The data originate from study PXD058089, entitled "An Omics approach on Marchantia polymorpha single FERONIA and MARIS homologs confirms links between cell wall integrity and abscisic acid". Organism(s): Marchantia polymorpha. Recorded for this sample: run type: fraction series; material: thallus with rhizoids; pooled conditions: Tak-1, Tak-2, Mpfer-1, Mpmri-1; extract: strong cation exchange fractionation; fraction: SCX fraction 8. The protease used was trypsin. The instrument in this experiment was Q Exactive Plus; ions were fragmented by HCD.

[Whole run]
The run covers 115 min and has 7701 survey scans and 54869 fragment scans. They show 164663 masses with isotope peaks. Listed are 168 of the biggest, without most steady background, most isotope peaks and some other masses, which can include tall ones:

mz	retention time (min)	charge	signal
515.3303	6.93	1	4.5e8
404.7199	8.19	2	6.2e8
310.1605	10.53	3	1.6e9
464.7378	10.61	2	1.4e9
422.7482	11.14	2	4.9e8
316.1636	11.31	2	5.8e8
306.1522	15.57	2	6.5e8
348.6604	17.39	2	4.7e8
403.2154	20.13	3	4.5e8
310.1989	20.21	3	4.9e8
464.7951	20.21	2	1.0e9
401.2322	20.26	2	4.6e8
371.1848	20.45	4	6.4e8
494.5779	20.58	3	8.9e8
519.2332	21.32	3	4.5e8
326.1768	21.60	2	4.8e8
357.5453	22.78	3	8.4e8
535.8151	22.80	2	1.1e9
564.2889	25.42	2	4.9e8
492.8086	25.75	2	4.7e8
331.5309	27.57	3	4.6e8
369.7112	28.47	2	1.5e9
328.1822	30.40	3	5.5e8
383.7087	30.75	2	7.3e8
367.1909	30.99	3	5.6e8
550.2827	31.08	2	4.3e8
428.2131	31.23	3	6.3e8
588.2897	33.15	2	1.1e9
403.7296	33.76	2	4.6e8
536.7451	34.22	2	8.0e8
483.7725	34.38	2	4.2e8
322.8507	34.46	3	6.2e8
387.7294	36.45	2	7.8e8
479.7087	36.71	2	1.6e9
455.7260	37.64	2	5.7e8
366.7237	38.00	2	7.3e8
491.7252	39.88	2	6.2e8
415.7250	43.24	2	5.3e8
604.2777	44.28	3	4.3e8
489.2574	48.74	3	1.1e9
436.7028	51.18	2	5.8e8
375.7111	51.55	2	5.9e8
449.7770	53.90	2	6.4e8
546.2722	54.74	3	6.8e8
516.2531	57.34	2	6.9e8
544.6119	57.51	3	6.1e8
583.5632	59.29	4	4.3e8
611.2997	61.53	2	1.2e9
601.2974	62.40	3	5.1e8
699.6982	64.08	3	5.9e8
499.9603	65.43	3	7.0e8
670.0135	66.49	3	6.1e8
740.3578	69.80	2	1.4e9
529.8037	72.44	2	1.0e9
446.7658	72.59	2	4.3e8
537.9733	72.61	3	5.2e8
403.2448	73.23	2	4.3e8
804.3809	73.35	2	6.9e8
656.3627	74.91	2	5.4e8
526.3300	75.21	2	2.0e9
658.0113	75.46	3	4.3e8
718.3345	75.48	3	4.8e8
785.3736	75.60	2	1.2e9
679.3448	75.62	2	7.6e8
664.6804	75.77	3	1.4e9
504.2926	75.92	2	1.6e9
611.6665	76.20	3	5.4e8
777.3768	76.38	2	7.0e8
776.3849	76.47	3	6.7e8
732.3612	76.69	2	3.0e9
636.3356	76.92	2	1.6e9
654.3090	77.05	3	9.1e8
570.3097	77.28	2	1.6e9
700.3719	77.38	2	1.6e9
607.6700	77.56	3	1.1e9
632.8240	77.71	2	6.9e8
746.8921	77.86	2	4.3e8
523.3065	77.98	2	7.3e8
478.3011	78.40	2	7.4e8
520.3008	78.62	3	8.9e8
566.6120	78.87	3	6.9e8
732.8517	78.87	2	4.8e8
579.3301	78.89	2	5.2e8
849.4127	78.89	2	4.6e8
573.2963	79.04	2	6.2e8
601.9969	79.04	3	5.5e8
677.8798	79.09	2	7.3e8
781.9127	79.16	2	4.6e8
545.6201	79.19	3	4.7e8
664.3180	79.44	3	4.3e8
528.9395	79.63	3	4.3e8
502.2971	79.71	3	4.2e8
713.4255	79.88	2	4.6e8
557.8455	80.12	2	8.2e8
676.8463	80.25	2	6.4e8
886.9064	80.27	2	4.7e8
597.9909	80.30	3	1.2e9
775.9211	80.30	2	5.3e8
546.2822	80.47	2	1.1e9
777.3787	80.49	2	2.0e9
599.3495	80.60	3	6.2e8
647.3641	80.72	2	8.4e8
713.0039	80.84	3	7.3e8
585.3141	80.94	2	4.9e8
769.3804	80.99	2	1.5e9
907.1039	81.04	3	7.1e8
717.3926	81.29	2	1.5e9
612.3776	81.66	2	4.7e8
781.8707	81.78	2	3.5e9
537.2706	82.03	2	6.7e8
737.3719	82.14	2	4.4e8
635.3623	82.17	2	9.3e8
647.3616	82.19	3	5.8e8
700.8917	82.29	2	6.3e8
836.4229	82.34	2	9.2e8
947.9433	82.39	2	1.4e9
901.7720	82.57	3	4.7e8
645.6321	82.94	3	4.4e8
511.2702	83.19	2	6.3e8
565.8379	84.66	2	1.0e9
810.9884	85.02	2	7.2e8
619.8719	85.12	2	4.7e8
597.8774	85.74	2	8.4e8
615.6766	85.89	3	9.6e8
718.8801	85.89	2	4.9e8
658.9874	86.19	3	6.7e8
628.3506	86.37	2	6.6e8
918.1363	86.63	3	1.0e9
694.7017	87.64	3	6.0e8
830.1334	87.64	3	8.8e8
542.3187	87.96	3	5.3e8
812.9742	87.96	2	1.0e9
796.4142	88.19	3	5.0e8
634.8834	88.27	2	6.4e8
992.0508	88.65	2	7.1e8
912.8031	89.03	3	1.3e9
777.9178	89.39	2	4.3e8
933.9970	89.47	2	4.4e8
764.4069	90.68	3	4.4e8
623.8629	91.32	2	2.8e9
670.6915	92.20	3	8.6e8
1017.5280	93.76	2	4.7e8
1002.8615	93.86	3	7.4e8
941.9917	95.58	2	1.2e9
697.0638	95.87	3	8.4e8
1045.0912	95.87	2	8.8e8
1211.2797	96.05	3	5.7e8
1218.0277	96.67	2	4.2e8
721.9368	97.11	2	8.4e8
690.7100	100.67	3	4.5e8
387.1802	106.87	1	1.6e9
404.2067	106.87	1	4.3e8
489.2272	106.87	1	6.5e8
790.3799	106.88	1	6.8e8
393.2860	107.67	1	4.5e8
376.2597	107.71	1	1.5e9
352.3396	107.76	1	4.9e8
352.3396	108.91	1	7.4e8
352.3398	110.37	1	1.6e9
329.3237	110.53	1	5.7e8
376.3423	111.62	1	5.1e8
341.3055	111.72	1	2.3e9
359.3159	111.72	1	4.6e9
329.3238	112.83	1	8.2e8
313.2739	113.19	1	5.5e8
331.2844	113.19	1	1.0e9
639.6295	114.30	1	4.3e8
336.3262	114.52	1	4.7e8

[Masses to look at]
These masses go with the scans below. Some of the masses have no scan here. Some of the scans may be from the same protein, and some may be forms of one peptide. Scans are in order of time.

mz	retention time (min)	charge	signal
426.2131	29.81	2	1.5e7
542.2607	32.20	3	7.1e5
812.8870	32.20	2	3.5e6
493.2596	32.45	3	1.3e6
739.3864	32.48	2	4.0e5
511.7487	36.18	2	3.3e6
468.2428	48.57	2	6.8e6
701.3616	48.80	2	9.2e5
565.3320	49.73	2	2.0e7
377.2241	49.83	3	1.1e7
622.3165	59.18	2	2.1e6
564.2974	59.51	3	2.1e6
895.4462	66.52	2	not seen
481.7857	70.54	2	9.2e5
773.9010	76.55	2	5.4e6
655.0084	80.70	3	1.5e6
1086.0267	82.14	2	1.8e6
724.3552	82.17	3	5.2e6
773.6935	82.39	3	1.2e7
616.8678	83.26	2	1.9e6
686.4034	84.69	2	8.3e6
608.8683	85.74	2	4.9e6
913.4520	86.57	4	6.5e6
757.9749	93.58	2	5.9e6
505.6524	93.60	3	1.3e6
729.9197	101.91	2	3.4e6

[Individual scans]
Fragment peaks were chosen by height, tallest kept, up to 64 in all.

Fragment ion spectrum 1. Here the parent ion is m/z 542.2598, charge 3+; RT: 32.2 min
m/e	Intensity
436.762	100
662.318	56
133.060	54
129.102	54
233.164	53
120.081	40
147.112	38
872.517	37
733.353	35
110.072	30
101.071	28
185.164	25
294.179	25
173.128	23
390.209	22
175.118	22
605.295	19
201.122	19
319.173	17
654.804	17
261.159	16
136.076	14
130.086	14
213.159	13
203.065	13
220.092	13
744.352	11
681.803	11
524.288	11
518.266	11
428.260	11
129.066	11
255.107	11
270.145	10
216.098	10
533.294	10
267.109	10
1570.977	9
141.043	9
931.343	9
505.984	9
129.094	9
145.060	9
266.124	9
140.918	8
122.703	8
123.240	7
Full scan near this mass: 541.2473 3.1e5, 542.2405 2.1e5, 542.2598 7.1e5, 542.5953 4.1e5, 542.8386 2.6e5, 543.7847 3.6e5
Ions assigned: y7 (662.318); a2 (233.164); Imm-F (120.081); y8 (733.353); Imm-Q (101.071); y4 (390.209); y1 (175.118); y6 (605.295); y3 (319.173); b2 (261.159); y5 (518.266); int. AGS (216.098)
Possible sequences: {"IFGSSQGSQAGSQAGSR": "99%"}
Source protein: SGTA homodimerisation domain-containing protein (AXG93_4201s1490, A0A176WB28)

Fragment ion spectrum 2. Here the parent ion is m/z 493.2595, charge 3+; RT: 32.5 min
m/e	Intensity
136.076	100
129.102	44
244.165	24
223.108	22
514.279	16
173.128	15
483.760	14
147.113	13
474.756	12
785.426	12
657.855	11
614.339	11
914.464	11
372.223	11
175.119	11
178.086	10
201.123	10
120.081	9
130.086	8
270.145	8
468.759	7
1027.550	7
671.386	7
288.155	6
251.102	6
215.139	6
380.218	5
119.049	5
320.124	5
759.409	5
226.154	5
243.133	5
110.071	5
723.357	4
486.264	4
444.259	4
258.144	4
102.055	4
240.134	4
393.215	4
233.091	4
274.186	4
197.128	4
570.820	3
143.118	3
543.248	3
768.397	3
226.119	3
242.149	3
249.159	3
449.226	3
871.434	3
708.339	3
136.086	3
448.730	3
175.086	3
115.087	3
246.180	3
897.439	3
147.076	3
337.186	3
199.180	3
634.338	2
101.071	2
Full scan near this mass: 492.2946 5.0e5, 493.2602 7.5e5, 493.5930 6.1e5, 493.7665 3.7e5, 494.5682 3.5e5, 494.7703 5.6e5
Ions assigned: Imm-Y (136.076); y1-H2O (129.102); a2 (223.108); y9^2 (514.279); int. SI-CO (173.128); y1 (147.113); y7 (785.426); y12^2 (657.855); y11^2 (614.339); y8 (914.464); y3 (372.223); int. SI (201.123); y1-NH3 (130.086); int. SSI-H2O (270.145); y9 (1027.550); y6 (671.386); int. SSI (288.155); b2 (251.102); int. LE-CO (215.139); b3-H2O (320.124); int. LE (243.133); y4 (486.264); y2-NH3 (258.144); Imm-E (102.055); y7^2 (393.215); b2-H2O (233.091); y10^2 (570.820); y7-NH3 (768.397); int. PQ (226.119); y8-NH3^2 (449.226); y8-H2O^2 (448.730); y8-NH3 (897.439); Imm-Q (101.071)
Possible sequences: {"YSSILENGKNPQK": "99%"}
Source protein: Exocyst subunit Exo70 family protein (Mp_5g19550, A0AAF6BK44)

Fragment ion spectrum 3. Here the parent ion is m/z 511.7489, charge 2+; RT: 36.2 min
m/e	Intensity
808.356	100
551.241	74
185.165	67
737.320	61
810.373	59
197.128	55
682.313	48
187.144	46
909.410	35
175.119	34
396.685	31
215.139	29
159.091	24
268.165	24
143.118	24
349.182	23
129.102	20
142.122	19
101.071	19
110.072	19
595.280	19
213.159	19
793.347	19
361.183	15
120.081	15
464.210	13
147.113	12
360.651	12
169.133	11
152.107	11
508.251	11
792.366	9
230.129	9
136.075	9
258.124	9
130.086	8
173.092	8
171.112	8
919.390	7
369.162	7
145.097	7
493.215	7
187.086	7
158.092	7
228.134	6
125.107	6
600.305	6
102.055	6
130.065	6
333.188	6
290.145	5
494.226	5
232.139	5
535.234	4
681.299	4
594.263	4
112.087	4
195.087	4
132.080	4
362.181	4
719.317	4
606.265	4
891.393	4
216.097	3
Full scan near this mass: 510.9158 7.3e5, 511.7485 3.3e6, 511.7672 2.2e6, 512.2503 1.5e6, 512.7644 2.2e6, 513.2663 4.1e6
Ions assigned: y7 (808.356); y5 (551.241); y6 (737.320); b2-H2O (197.128); a2 (187.144); y8 (909.410); y1 (175.119); b2 (215.139); Imm-W (159.091); b3-H2O (268.165); y3 (349.182); y4 (464.210); y6-NH3^2 (360.651); int. AW-CO (230.129); int. AW (258.124); int. TA (173.092); y6^2 (369.162); int. TA-CO (145.097); y1-NH3 (158.092); Imm-R-NH3 (112.087); y8-H2O (891.393)
Possible sequences: {"LTAWSDSSR": "99%"}
Source protein: Uncharacterized protein (Mp_5g06020, A0AAF6BFF6)
Apparently also in the isolation window: GIEIHGTAASTC[+57.0215]TGR, 3+, precursor 510.92. Ions: b2 (171.112); y2 (232.139); y3 (333.188); y4 (493.215); y5 (594.263); y6 (681.299)

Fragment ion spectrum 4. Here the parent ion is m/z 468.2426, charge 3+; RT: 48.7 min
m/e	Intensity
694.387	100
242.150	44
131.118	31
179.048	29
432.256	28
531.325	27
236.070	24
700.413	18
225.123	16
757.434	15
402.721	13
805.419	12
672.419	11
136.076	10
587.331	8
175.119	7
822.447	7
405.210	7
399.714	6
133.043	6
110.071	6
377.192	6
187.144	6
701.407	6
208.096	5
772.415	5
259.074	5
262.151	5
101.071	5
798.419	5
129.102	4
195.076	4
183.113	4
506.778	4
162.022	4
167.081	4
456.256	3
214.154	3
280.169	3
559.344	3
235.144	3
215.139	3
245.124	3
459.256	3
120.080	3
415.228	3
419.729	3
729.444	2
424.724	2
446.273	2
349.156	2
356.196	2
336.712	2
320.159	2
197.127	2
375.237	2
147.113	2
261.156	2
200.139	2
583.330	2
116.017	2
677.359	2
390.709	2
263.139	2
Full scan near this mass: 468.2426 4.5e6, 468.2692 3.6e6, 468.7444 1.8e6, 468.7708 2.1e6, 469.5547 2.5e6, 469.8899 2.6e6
Ions assigned: y1 (175.119); y8^2 (399.714); Imm-H (110.071); b2-H2O (259.074); y8 (798.419); y10^2 (506.778); y9^2 (456.256); y4 (446.273); y7^2 (356.196); y5 (583.330); y8-H2O^2 (390.709)
Possible sequences: {"EM[+15.9949]ITLSGAHTIGR selected as M+1": "80%"}
Source protein: a variant or close relative of Peroxidase (Mp_5g12110, A0AAF6BHI2), if the peptide is right

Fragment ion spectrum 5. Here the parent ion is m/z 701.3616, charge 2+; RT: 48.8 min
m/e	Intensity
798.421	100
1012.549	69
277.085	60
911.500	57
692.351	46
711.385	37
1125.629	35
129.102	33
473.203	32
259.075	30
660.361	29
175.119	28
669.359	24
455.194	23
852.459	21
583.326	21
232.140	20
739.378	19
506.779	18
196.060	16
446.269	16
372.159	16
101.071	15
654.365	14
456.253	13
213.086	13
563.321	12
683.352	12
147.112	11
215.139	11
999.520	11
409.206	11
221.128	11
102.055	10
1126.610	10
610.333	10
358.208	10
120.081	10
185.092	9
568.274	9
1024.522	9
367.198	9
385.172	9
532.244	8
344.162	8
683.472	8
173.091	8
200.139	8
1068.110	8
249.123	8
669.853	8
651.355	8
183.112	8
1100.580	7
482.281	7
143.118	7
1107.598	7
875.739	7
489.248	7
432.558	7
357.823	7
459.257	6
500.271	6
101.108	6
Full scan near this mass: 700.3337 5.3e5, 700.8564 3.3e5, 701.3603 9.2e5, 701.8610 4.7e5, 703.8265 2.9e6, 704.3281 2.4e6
Ions assigned: y8 (798.421); y10 (1012.549); b2 (277.085); y9 (911.500); precursor-H2O^2 (692.351); y7 (711.385); y11 (1125.629); b4-H2O (473.203); b2-H2O (259.075); y1 (175.119); precursor-CH4SO^2 (669.359); y5 (583.326); y2 (232.140); y10^2 (506.779); y4 (446.269); b3-H2O (372.159); y6 (654.365); y9^2 (456.253); b2-CH4SO (213.086); y11^2 (563.321); int. IT (215.139); a1 (102.055)
Possible sequences: {"EM[+15.9949]ITLSGAHTIGR": "99%"}
Source protein: a variant or close relative of Peroxidase (Mp_5g12110, A0AAF6BHI2)

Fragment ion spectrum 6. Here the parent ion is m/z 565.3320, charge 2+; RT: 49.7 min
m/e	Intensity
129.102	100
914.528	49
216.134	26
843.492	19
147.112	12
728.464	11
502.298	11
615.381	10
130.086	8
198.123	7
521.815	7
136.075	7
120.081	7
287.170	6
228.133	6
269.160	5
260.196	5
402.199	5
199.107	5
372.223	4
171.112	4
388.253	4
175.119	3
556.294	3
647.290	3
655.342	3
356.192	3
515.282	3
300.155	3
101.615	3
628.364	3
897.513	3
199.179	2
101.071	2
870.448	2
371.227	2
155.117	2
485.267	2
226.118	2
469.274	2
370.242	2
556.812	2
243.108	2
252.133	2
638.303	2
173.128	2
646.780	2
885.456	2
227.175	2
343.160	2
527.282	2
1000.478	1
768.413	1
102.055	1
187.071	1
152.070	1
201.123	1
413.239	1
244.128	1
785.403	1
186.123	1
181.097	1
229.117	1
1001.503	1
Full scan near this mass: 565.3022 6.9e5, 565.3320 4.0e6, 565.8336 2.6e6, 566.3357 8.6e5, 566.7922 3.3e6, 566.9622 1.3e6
Ions assigned: y1-H2O (129.102); y8 (914.528); b2 (216.134); y7 (843.492); y1 (147.112); y6 (728.464); y4 (502.298); y5 (615.381); y1-NH3 (130.086); b2-H2O (198.123); y9^2 (521.815); b3 (287.170); int. LN (228.133); b3-H2O (269.160); y2 (260.196); b4 (402.199); b2-NH3 (199.107); y3 (388.253); int. LNQ (356.192); b5 (515.282); int. ADL (300.155); b6 (628.364); int. LL-CO (199.179); Imm-Q (101.071); y3-NH3 (371.227); y4-NH3 (485.267); int. LLNQ (469.274); y3-H2O (370.242); precursor-NH3^2 (556.812); int. NQ (243.108); int. LL (227.175); int. AD (187.071); int. DL-CO (201.123); int. ADLL (413.239); int. DL (229.117)
Possible sequences: {"SKADLLNQLK": "99%"}
Source protein: 60S ribosomal protein L35 (AXG93_4123s1140, A0A176WJX3)

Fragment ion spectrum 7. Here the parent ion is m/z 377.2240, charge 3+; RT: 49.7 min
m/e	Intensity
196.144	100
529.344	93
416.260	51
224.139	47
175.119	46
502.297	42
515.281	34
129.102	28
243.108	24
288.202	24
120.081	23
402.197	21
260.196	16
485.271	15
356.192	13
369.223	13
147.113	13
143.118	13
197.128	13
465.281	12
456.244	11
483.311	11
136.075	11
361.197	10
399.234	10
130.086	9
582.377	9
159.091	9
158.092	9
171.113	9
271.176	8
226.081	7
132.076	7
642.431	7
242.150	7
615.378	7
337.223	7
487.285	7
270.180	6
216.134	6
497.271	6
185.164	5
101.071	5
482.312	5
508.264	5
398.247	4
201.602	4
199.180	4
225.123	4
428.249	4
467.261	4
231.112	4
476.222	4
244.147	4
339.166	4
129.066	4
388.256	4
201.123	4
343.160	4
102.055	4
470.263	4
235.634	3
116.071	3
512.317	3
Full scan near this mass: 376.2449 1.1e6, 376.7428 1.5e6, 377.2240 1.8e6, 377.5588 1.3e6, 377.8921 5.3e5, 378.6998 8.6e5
Same neutral mass as scan 6, at another charge and at about the same time. The peaks in common include that scan's b2, b4, b5, y1, y2, y3, y4 and y5.
Ions assigned: y4 (502.297); b5 (515.281); y1-H2O (129.102); b4 (402.197); y2 (260.196); y4-NH3 (485.271); y1 (147.113); y1-NH3 (130.086); y5 (615.378); a5 (487.285); b2 (216.134); b5-H2O (497.271); Imm-Q (101.071); b4^2 (201.602); y3 (388.256)
Possible sequences: {"SKADLLNQLK": "99%"}
Source protein: 60S ribosomal protein L35 (AXG93_4123s1140, A0A176WJX3)

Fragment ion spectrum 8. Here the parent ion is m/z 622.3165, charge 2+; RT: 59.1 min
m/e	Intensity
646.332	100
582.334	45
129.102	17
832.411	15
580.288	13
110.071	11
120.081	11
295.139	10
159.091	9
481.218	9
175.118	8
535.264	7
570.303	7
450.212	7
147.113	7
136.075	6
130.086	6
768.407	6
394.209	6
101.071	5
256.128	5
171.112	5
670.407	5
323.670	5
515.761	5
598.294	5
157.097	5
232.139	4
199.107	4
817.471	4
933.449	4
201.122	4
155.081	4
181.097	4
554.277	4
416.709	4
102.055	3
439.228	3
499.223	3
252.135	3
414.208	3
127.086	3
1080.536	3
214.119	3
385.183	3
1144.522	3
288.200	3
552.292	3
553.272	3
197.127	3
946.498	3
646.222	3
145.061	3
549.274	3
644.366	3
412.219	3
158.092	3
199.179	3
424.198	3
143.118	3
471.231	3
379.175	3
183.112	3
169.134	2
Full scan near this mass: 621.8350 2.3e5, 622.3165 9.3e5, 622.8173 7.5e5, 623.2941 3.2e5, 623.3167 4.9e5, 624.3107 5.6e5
Ions assigned: y6 (646.332); y6-CH4SO (582.334); a2 (129.102); y7 (832.411); b6-H2O (580.288); Imm-W (159.091); y1 (175.118); y10-H2O^2 (535.264); a6 (570.303); y4 (450.212); b5-H2O (394.209); int. GPT (256.128); int. VA (171.112); y6^2 (323.670); y9^2 (515.761); b6 (598.294); b2 (157.097); y2 (232.139); int. PT (199.107); y8 (933.449); int. GP (155.081); int. PT-H2O (181.097); y7^2 (416.709); int. GP-CO (127.086); b3 (214.119); int. PTW (385.183); int. PV (197.127); y5 (549.274); b5 (412.219); y1-NH3 (158.092); int. VA-CO (143.118); y3 (379.175); int. PV-CO (169.134)
Possible sequences: {"VGGPTWPVAM[+15.9949]GR": "99%"}
Source protein: Peroxidase (Mp_5g12110, A0AAF6BHI2)

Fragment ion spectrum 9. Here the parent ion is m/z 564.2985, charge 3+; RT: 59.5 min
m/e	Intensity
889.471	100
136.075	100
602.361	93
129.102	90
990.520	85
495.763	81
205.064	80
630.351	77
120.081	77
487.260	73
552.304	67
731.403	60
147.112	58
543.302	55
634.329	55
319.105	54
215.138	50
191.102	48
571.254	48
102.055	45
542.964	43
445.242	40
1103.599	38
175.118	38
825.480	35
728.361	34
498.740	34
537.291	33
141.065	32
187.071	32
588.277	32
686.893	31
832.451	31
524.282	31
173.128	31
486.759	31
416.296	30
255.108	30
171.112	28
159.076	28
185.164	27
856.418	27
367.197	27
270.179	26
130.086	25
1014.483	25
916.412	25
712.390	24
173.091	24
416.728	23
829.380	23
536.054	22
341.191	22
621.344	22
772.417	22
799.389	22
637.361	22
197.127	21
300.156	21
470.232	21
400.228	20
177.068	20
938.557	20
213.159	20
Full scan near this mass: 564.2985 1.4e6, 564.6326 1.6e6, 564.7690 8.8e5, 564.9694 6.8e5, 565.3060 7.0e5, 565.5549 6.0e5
Ions assigned: y8 (889.471); y5 (602.361); y1-H2O (129.102); y9 (990.520); y9^2 (495.763); b2 (205.064); y12^2 (630.351); y10^2 (552.304); y6 (731.403); y1 (147.112); y10-H2O^2 (543.302); b3 (319.105); int. LT (215.138); b6-NH3 (571.254); Imm-E (102.055); precursor-CH4SO^3 (542.964); y8^2 (445.242); y10 (1103.599); b2-CH4SO (141.065); int. EG (187.071); b6 (588.277); y13^2 (686.893); y7 (832.451); b6-CH4SO (524.282); y9-H2O^2 (486.759); y3 (416.296); b3-CH4SO (255.108); int. LG (171.112); int. TG (159.076); int. VL-CO (185.164); int. LGV (270.179); y1-NH3 (130.086); y7^2 (416.728); y12-H2O^2 (621.344); y15^2 (772.417); b7-CH4SO (637.361); int. LT-H2O (197.127); int. GEI (300.156); a2 (177.068); int. VL (213.159)
Possible sequences: {"M[+15.9949]GNLGVLTGTEGEIRK": "99%"}
Source protein: Peroxidase (Mp_5g12110, A0AAF6BHI2)

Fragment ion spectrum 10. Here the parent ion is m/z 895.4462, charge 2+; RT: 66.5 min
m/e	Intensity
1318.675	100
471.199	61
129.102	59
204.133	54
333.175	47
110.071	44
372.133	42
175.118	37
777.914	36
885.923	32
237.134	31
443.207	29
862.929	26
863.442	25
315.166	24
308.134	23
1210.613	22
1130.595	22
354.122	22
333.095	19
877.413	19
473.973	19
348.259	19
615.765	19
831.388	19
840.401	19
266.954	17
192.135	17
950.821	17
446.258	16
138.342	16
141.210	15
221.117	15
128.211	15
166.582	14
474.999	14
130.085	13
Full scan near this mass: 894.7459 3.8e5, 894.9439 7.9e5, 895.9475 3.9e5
Ions assigned: none
Possible sequences: unassigned

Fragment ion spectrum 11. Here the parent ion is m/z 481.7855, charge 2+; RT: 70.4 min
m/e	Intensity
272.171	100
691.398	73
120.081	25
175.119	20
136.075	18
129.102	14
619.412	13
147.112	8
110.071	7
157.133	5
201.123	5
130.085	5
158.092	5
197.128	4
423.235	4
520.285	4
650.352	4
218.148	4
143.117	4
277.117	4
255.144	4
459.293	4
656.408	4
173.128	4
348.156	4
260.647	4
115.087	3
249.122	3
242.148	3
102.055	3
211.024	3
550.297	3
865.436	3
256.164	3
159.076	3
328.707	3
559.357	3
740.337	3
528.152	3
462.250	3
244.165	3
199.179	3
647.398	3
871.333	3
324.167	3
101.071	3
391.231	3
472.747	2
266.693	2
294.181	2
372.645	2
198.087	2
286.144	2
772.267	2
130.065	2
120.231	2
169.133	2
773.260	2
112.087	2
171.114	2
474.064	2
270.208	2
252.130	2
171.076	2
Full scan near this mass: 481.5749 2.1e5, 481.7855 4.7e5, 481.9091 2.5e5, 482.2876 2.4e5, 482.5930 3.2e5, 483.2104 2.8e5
Ions assigned: none
Possible sequences: none found

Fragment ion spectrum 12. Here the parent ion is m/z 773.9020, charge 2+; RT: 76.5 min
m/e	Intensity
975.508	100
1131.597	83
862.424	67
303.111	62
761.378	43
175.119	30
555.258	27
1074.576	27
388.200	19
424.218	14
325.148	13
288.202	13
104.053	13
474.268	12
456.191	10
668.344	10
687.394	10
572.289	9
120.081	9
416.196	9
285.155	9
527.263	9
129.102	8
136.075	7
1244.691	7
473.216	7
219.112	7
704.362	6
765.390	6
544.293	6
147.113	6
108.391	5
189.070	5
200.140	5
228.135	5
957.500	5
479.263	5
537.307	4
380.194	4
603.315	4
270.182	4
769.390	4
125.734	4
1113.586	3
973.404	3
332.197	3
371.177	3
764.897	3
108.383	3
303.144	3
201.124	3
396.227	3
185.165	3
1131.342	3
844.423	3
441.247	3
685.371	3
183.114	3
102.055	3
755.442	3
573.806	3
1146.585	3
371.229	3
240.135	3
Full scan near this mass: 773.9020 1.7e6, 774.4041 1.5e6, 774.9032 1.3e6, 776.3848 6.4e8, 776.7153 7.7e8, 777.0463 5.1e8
Ions assigned: y9 (975.508); y11 (1131.597); y8 (862.424); b3 (303.111); y7 (761.378); y1 (175.119); b6-NH3 (555.258); y10 (1074.576); a4 (388.200); y2 (288.202); Imm-M (104.053); y4 (474.268); b5-NH3 (456.191); b7-NH3 (668.344); b6 (572.289); b4 (416.196); int. GNL (285.155); y12 (1244.691); b5 (473.216); y6 (704.362); precursor-NH3^2 (765.390); a6 (544.293); b2 (189.070); int. NL-CO (200.140); int. NL (228.135); y9-H2O (957.500); y5 (603.315); int. LGV (270.182); b8-NH3 (769.390); y11-H2O (1113.586); precursor-H2O^2 (764.897); y8-H2O (844.423); b7 (685.371); Imm-E (102.055); int. GVLT (371.229)
Possible sequences: {"MGNLGVLTGTEGEIR": "99%"}
Source protein: Peroxidase (Mp_5g12110, A0AAF6BHI2)

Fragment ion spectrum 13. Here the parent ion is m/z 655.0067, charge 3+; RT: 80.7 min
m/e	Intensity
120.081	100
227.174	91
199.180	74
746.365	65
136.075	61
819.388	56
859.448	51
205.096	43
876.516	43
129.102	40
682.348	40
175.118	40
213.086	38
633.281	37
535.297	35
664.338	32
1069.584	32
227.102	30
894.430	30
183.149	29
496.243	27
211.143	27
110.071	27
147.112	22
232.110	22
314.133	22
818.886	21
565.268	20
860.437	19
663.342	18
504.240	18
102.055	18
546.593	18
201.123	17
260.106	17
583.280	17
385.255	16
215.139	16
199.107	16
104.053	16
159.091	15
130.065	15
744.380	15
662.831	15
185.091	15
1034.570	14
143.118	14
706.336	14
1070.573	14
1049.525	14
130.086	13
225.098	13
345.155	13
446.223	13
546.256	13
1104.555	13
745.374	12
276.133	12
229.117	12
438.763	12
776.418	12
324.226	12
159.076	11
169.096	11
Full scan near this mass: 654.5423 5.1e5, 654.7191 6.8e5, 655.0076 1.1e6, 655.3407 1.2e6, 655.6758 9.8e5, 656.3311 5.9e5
Ions assigned: y6 (746.365); y7 (859.448); b7 (682.348); y1 (175.118); y5 (633.281); y9^2 (535.297); b7-H2O (664.338); y9 (1069.584); b9 (894.430); b10^2 (496.243); Imm-H (110.071); b6-H2O (565.268); y4 (504.240); Imm-E (102.055); b6 (583.280); b2 (225.098); b11 (1104.555); int. PLL (324.226)
Possible sequences: {"HSLSGTVPDPLLLEEAER": "99%"}
Source protein: DUF632 domain-containing protein (Mp_1g05030, A0AAF6ALM6)

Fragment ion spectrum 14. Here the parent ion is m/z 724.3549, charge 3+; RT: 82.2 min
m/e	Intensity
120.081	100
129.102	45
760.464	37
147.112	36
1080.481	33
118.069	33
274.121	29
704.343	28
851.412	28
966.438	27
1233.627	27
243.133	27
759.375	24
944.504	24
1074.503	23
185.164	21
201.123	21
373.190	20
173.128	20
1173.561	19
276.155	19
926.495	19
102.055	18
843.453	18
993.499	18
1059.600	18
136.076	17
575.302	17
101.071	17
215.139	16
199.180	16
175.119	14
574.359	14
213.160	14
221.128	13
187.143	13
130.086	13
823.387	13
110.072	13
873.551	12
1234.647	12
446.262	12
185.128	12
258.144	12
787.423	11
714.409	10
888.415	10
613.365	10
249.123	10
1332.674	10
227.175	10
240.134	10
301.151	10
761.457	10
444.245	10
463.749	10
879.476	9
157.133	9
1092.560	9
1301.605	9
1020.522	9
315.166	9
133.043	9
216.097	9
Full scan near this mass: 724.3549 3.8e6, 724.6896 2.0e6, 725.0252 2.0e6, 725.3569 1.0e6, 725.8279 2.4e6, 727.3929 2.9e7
Ions assigned: Imm-F (120.081); y1-H2O (129.102); y1 (147.112); y9 (1080.481); y6 (704.343); y7 (851.412); y8 (966.438); b9 (944.504); y2 (276.155); b9-H2O (926.495); Imm-E (102.055); b8 (843.453); y5 (575.302); Imm-Q (101.071); y1-NH3 (130.086); y4 (446.262); y2-H2O (258.144); b7 (714.409); b6 (613.365); int. AQT (301.151); b9-H2O^2 (463.749)
Possible sequences: {"KLAQTATETFNDFEEAVEK": "99%"}
Source protein: Exocyst subunit Exo70 family protein (Mp_5g19550, A0AAF6BK44)

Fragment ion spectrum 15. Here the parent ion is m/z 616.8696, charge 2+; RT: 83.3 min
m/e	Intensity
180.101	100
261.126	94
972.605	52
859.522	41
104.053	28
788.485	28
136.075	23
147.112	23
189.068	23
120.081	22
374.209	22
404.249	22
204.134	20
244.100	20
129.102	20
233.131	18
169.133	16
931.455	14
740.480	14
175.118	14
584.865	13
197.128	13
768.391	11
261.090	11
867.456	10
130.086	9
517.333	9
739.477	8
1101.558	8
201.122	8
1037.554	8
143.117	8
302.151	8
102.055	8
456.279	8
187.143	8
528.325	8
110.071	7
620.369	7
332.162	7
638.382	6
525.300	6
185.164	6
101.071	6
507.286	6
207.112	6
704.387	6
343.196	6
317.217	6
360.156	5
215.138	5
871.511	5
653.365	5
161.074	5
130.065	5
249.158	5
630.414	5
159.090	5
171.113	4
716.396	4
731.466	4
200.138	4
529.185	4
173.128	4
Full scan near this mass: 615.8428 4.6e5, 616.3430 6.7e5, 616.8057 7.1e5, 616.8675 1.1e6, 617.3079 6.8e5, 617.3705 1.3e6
Ions assigned: b2 (261.126); y10 (972.605); y9 (859.522); Imm-M (104.053); y8 (788.485); y1 (147.112); b3 (374.209); y4 (404.249); y2 (204.134); y1-H2O (129.102); a2 (233.131); precursor-CH4SO^2 (584.865); b2-CH4SO (197.128); y1-NH3 (130.086); y5 (517.333); int. IS (201.122); int. IG-CO (143.117); int. TL-CO (187.143); int. M[+15.9949]IA (332.162); int. IAGT (343.196); y3 (317.217); int. TL (215.138); y6 (630.414); int. IG (171.113); b7 (716.396); y7 (731.466); int. IS-CO (173.128)
Possible sequences: {"IM[+15.9949]IAGTLISIGK": "99%"}
Source protein: Uncharacterized protein (Mp_5g06020, A0AAF6BFF6)
Apparently also in the isolation window: MGLYDM[+15.9949]FLVK, 2+, precursor 616.81. Ions: b2 (189.068); b3 (302.151); y5 (653.365); y6 (768.391); y7 (931.455); y9 (1101.558)

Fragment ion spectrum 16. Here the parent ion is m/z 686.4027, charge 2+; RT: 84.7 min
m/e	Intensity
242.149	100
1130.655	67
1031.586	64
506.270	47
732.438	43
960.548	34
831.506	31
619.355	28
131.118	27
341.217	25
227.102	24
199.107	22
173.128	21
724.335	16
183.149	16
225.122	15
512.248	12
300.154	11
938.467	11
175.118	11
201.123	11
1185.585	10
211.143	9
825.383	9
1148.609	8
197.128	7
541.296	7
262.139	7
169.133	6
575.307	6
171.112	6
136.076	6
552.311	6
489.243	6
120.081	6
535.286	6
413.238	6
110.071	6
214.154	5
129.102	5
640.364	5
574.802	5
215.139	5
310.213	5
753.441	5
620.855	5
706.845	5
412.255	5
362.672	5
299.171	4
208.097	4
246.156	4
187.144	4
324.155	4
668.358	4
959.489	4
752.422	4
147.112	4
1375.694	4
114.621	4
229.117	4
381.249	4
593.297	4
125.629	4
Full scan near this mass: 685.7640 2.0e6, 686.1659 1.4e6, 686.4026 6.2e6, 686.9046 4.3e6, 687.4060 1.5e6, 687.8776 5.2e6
Ions assigned: b2 (242.149); y10 (1130.655); y9 (1031.586); y4 (506.270); y6 (732.438); y8 (960.548); y7 (831.506); y5 (619.355); b3 (341.217); int. LP-CO (183.149); b2-NH3 (225.122); int. VAE (300.154); y1 (175.118); int. EV-CO (201.123); int. LP (211.143); b5 (541.296); int. VA (171.112); Imm-Y (136.076); y4-NH3 (489.243); int. AEVL (413.238); a2 (214.154); b6 (640.364); b7 (753.441); y11-H2O^2 (620.855); b4 (412.255); int. QVA (299.171); int. EV (229.117)
Possible sequences: {"LQVAEVLLPAYR": "99%"}
Source protein: Exocyst subunit Exo70 family protein (Mp_5g19550, A0AAF6BK44)

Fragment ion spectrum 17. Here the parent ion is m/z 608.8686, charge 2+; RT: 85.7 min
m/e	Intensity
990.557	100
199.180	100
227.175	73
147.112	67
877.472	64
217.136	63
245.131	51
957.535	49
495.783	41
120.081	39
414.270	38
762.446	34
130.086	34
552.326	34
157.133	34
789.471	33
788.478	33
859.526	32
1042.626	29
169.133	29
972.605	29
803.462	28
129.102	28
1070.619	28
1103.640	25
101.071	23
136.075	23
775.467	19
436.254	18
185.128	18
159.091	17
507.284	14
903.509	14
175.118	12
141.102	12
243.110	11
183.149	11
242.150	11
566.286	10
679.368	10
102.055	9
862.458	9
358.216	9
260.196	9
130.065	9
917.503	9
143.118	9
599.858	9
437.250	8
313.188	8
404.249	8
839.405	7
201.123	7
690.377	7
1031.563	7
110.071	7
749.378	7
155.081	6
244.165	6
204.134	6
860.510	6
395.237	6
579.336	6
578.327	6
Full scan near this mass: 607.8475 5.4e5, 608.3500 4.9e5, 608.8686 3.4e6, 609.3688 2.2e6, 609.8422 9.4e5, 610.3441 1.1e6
Compared with scan 15, the neutral mass is about 16.00 Da lighter. The peaks in common include that scan's y1, y2, y4, y8, y9 and y10. Shifted by that mass: scan 15's b2 to 245.131, b3 to 358.216.
Ions assigned: y1 (147.112); a2 (217.136); b2 (245.131); y1-NH3 (130.086); y11^2 (552.326); y8 (788.478); y9 (859.526); a11 (1042.626); y10 (972.605); y1-H2O (129.102); b11 (1070.619); y11 (1103.640); int. IAG (242.150); b3 (358.216); precursor-H2O^2 (599.858); y4 (404.249); y2 (204.134)
Possible sequences: {"IMIAGTLISIGK": "99%"}
Source protein: Uncharacterized protein (Mp_5g06020, A0AAF6BFF6)

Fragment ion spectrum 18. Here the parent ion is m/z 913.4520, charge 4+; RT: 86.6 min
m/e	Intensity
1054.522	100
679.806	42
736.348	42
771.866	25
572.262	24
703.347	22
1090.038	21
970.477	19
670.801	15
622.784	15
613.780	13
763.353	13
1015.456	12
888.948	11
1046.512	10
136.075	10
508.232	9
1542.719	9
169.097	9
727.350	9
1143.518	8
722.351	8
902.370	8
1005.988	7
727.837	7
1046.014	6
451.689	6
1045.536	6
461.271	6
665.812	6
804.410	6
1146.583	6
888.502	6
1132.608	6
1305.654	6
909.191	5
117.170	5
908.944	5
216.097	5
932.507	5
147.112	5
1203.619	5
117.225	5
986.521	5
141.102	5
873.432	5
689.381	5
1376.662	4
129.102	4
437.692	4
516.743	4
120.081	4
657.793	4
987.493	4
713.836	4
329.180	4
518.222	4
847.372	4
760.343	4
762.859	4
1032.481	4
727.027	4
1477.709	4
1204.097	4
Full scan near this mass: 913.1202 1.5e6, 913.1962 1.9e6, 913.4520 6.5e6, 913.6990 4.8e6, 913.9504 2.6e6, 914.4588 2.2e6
Ions assigned: y19^2 (1054.522); b11^2 (679.806); b12^2 (736.348); b13^2 (771.866); b9^2 (572.262); y19^3 (703.347); y20^2 (1090.038); y17^2 (970.477); b11-H2O^2 (670.801); b10^2 (622.784); b10-H2O^2 (613.780); b13-NH3^2 (763.353); b8 (1015.456); y16^2 (888.948); y19-NH3^2 isotope (1046.512); Imm-Y (136.075); b8^2 (508.232); b13 (1542.719); int. AP (169.097); b12-H2O^2 (727.350); b9 (1143.518); b7 (902.370); y18^2 (1005.988); b12-NH3^2 (727.837); y19-NH3^2 (1046.014); b7^2 (451.689); y4 (461.271); y7 (804.410); y21^2 (1146.583); y10 (1132.608); precursor-NH3^4 isotope (909.191); precursor-NH3^4 (908.944); int. TN (216.097); y8 (932.507); y1 (147.112); int. AP-CO (141.102); y6 (689.381); y1-H2O (129.102); int. TNL (329.180); int. PAYGE (518.222); b13-H2O^2 (762.859); y20^3 (727.027)
Possible sequences: {"DSHRNEYLQTNLAPAYGELTDESIKDLDNSLK selected as M+1": "90%"}
Source protein: Uncharacterized protein (Mp_5g06020, A0AAF6BFF6)

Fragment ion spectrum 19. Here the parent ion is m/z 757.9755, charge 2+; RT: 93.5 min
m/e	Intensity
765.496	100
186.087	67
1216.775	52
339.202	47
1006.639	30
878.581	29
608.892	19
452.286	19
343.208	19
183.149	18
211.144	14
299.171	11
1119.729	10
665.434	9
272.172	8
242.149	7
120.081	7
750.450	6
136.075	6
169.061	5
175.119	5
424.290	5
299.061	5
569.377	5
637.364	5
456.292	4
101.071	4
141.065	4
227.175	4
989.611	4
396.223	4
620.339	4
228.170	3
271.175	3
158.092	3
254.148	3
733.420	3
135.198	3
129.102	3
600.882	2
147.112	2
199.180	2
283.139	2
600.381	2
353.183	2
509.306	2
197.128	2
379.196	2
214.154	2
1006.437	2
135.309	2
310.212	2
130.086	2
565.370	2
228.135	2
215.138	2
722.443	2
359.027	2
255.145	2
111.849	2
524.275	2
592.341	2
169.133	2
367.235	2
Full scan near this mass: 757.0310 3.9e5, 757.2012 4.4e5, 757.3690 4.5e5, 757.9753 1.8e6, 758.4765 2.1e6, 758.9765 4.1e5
Ions assigned: y7 (765.496); b2 (186.087); y11 (1216.775); int. PLQ (339.202); y9 (1006.639); y8 (878.581); y11^2 (608.892); int. LPLQ (452.286); y3 (343.208); int. LP-CO (183.149); int. LP (211.144); b3 (299.171); y10 (1119.729); y12^2 (665.434); y2 (272.172); int. LQ (242.149); b7 (750.450); b2-NH3 (169.061); y1 (175.119); y5 (569.377); b6 (637.364); y4 (456.292); Imm-Q (101.071); int. LI (227.175); y9-NH3 (989.611); b4 (396.223); b6-NH3 (620.339); a3 (271.175); a2 (158.092); b7-NH3 (733.420); y11-NH3^2 isotope (600.882); int. LI-CO (199.180); y11-NH3^2 (600.381); b5 (509.306); int. PV (197.128); b4-NH3 (379.196); int. LQ-CO (214.154); int. LPV (310.212); int. NL (228.135); y2-NH3 (255.145); int. PV-CO (169.133)
Possible sequences: {"ANLPLQLPVLIAPR": "99%"}
Source protein: Exocyst subunit Exo70 family protein (Mp_5g19550, A0AAF6BK44)

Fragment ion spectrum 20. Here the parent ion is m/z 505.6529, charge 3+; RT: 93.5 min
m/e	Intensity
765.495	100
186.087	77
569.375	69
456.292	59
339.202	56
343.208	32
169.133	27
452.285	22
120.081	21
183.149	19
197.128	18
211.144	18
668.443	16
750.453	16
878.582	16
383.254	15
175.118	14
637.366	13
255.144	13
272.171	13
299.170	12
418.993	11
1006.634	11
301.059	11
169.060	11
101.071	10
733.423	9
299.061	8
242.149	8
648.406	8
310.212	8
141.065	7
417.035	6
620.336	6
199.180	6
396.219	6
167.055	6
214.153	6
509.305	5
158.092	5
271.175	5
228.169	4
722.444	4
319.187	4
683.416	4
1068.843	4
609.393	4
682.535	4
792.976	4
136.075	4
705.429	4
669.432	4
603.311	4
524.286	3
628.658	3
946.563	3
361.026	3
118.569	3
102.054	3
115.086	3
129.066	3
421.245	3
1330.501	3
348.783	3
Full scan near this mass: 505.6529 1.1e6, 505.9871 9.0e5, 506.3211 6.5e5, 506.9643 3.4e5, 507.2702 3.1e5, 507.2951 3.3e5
Same neutral mass as scan 19, in a different charge state and at about the same time. The peaks in common include that scan's y1, y2, y3, y4, y5, y7, y8 and y9.
Ions assigned: y7 (765.495); b2 (186.087); y5 (569.375); y4 (456.292); int. PLQ (339.202); y3 (343.208); int. PV-CO (169.133); int. LPLQ (452.285); int. LP-CO (183.149); int. PV (197.128); int. LP (211.144); y6 (668.443); b7 (750.453); y8 (878.582); y7^2 (383.254); y1 (175.118); b6 (637.366); y2-NH3 (255.144); y2 (272.171); b3 (299.170); y9 (1006.634); b2-NH3 (169.060); Imm-Q (101.071); b7-NH3 (733.423); int. LQ (242.149); int. PLQLPV (648.406); int. LPV (310.212); b6-NH3 (620.336); b4 (396.219); int. LQ-CO (214.153); b5 (509.305); a2 (158.092); a3 (271.175); y13^2 (722.444); b9 (946.563)
Possible sequences: {"ANLPLQLPVLIAPR": "99%"}
Source protein: Exocyst subunit Exo70 family protein (Mp_5g19550, A0AAF6BK44)

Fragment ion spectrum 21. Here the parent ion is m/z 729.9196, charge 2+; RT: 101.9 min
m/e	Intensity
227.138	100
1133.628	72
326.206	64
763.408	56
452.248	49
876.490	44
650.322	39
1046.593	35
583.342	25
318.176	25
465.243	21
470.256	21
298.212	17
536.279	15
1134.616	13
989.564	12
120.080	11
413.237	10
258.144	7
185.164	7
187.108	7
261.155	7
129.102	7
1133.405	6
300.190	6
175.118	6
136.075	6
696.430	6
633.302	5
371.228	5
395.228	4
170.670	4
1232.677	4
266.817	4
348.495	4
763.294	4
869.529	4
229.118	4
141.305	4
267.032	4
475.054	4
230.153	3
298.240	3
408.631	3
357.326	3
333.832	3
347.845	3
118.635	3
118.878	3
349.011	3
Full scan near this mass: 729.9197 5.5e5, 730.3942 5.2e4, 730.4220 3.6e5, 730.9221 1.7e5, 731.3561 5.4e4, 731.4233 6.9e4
Ions assigned: b2 (227.138); y12 (1133.628); b3 (326.206); y8 (763.408); b5-H2O (452.248); y9 (876.490); y7 (650.322); y11 (1046.593); b6 (583.342); y4 (318.176); y5 (465.243); b5 (470.256); a3 (298.212); y6 (536.279); y10 (989.564); Imm-F (120.080); b4 (413.237); int. SGL (258.144); y2-NH3 (187.108); y3 (261.155); y1-H2O (129.102); int. LVS (300.190); b7 (696.430); y7-NH3 (633.302); int. SGLI (371.228); b4-H2O (395.228)
Possible sequences: {"[+42.0106]-ALVSGLILNAFGGGK": "99%"}
Source protein: Uncharacterized protein (Mp_5g06020, A0AAF6BFF6)

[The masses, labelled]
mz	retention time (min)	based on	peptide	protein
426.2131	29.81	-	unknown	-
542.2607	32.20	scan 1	IFGSSQGSQAGSQAGSR	SGTA homodimerisation domain-containing protein (A0A176WB28)
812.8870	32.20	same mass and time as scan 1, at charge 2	IFGSSQGSQAGSQAGSR	SGTA homodimerisation domain-containing protein (A0A176WB28)
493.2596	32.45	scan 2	YSSILENGKNPQK	Exocyst subunit Exo70 family protein (A0AAF6BK44)
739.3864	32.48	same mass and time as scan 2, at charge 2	YSSILENGKNPQK	Exocyst subunit Exo70 family protein (A0AAF6BK44)
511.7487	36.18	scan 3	LTAWSDSSR	Uncharacterized protein (A0AAF6BFF6)
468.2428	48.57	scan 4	EM[+15.9949]ITLSGAHTIGR selected as M+1 (uncertain)	a variant or close relative of Peroxidase (A0AAF6BHI2), if the peptide is right
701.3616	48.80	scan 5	EM[+15.9949]ITLSGAHTIGR	a variant or close relative of Peroxidase (A0AAF6BHI2)
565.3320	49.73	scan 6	SKADLLNQLK	60S ribosomal protein L35 (A0A176WJX3)
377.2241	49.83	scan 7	SKADLLNQLK	60S ribosomal protein L35 (A0A176WJX3)
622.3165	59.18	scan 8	VGGPTWPVAM[+15.9949]GR	Peroxidase (A0AAF6BHI2)
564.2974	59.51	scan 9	M[+15.9949]GNLGVLTGTEGEIRK	Peroxidase (A0AAF6BHI2)
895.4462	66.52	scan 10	unknown	-
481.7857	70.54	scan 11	unknown	-
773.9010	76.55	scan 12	MGNLGVLTGTEGEIR	Peroxidase (A0AAF6BHI2)
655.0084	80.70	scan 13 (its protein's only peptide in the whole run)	HSLSGTVPDPLLLEEAER	DUF632 domain-containing protein (A0AAF6ALM6) (rests on one peptide)
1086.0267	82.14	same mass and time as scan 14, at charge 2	KLAQTATETFNDFEEAVEK	Exocyst subunit Exo70 family protein (A0AAF6BK44)
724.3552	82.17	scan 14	KLAQTATETFNDFEEAVEK	Exocyst subunit Exo70 family protein (A0AAF6BK44)
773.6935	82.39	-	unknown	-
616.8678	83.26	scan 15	IM[+15.9949]IAGTLISIGK	Uncharacterized protein (A0AAF6BFF6)
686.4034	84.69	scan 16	LQVAEVLLPAYR	Exocyst subunit Exo70 family protein (A0AAF6BK44)
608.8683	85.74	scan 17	IMIAGTLISIGK	Uncharacterized protein (A0AAF6BFF6)
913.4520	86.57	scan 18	DSHRNEYLQTNLAPAYGELTDESIKDLDNSLK selected as M+1	Uncharacterized protein (A0AAF6BFF6)
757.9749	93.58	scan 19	ANLPLQLPVLIAPR	Exocyst subunit Exo70 family protein (A0AAF6BK44)
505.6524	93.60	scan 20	ANLPLQLPVLIAPR	Exocyst subunit Exo70 family protein (A0AAF6BK44)
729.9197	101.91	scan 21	[+42.0106]-ALVSGLILNAFGGGK	Uncharacterized protein (A0AAF6BFF6)

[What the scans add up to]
- Scans 2, 14, 16, 19 and 20: 4 peptides of Exocyst subunit Exo70 family protein (Mp_5g19550, A0AAF6BK44). These scans cover residues 199-212, 378-396, 593-604 and 610-622 of its 649 residues.
- Scans 3, 15, 17, 18 and 21: 4 peptides of Uncharacterized protein (Mp_5g06020, A0AAF6BFF6). These scans cover residues 2-16, 34-77 and 206-214 of its 262 residues.
- Scans 5, 8, 9 and 12: 4 peptides of Peroxidase (Mp_5g12110, A0AAF6BHI2) or of its close relatives. Scan 4 may belong here too.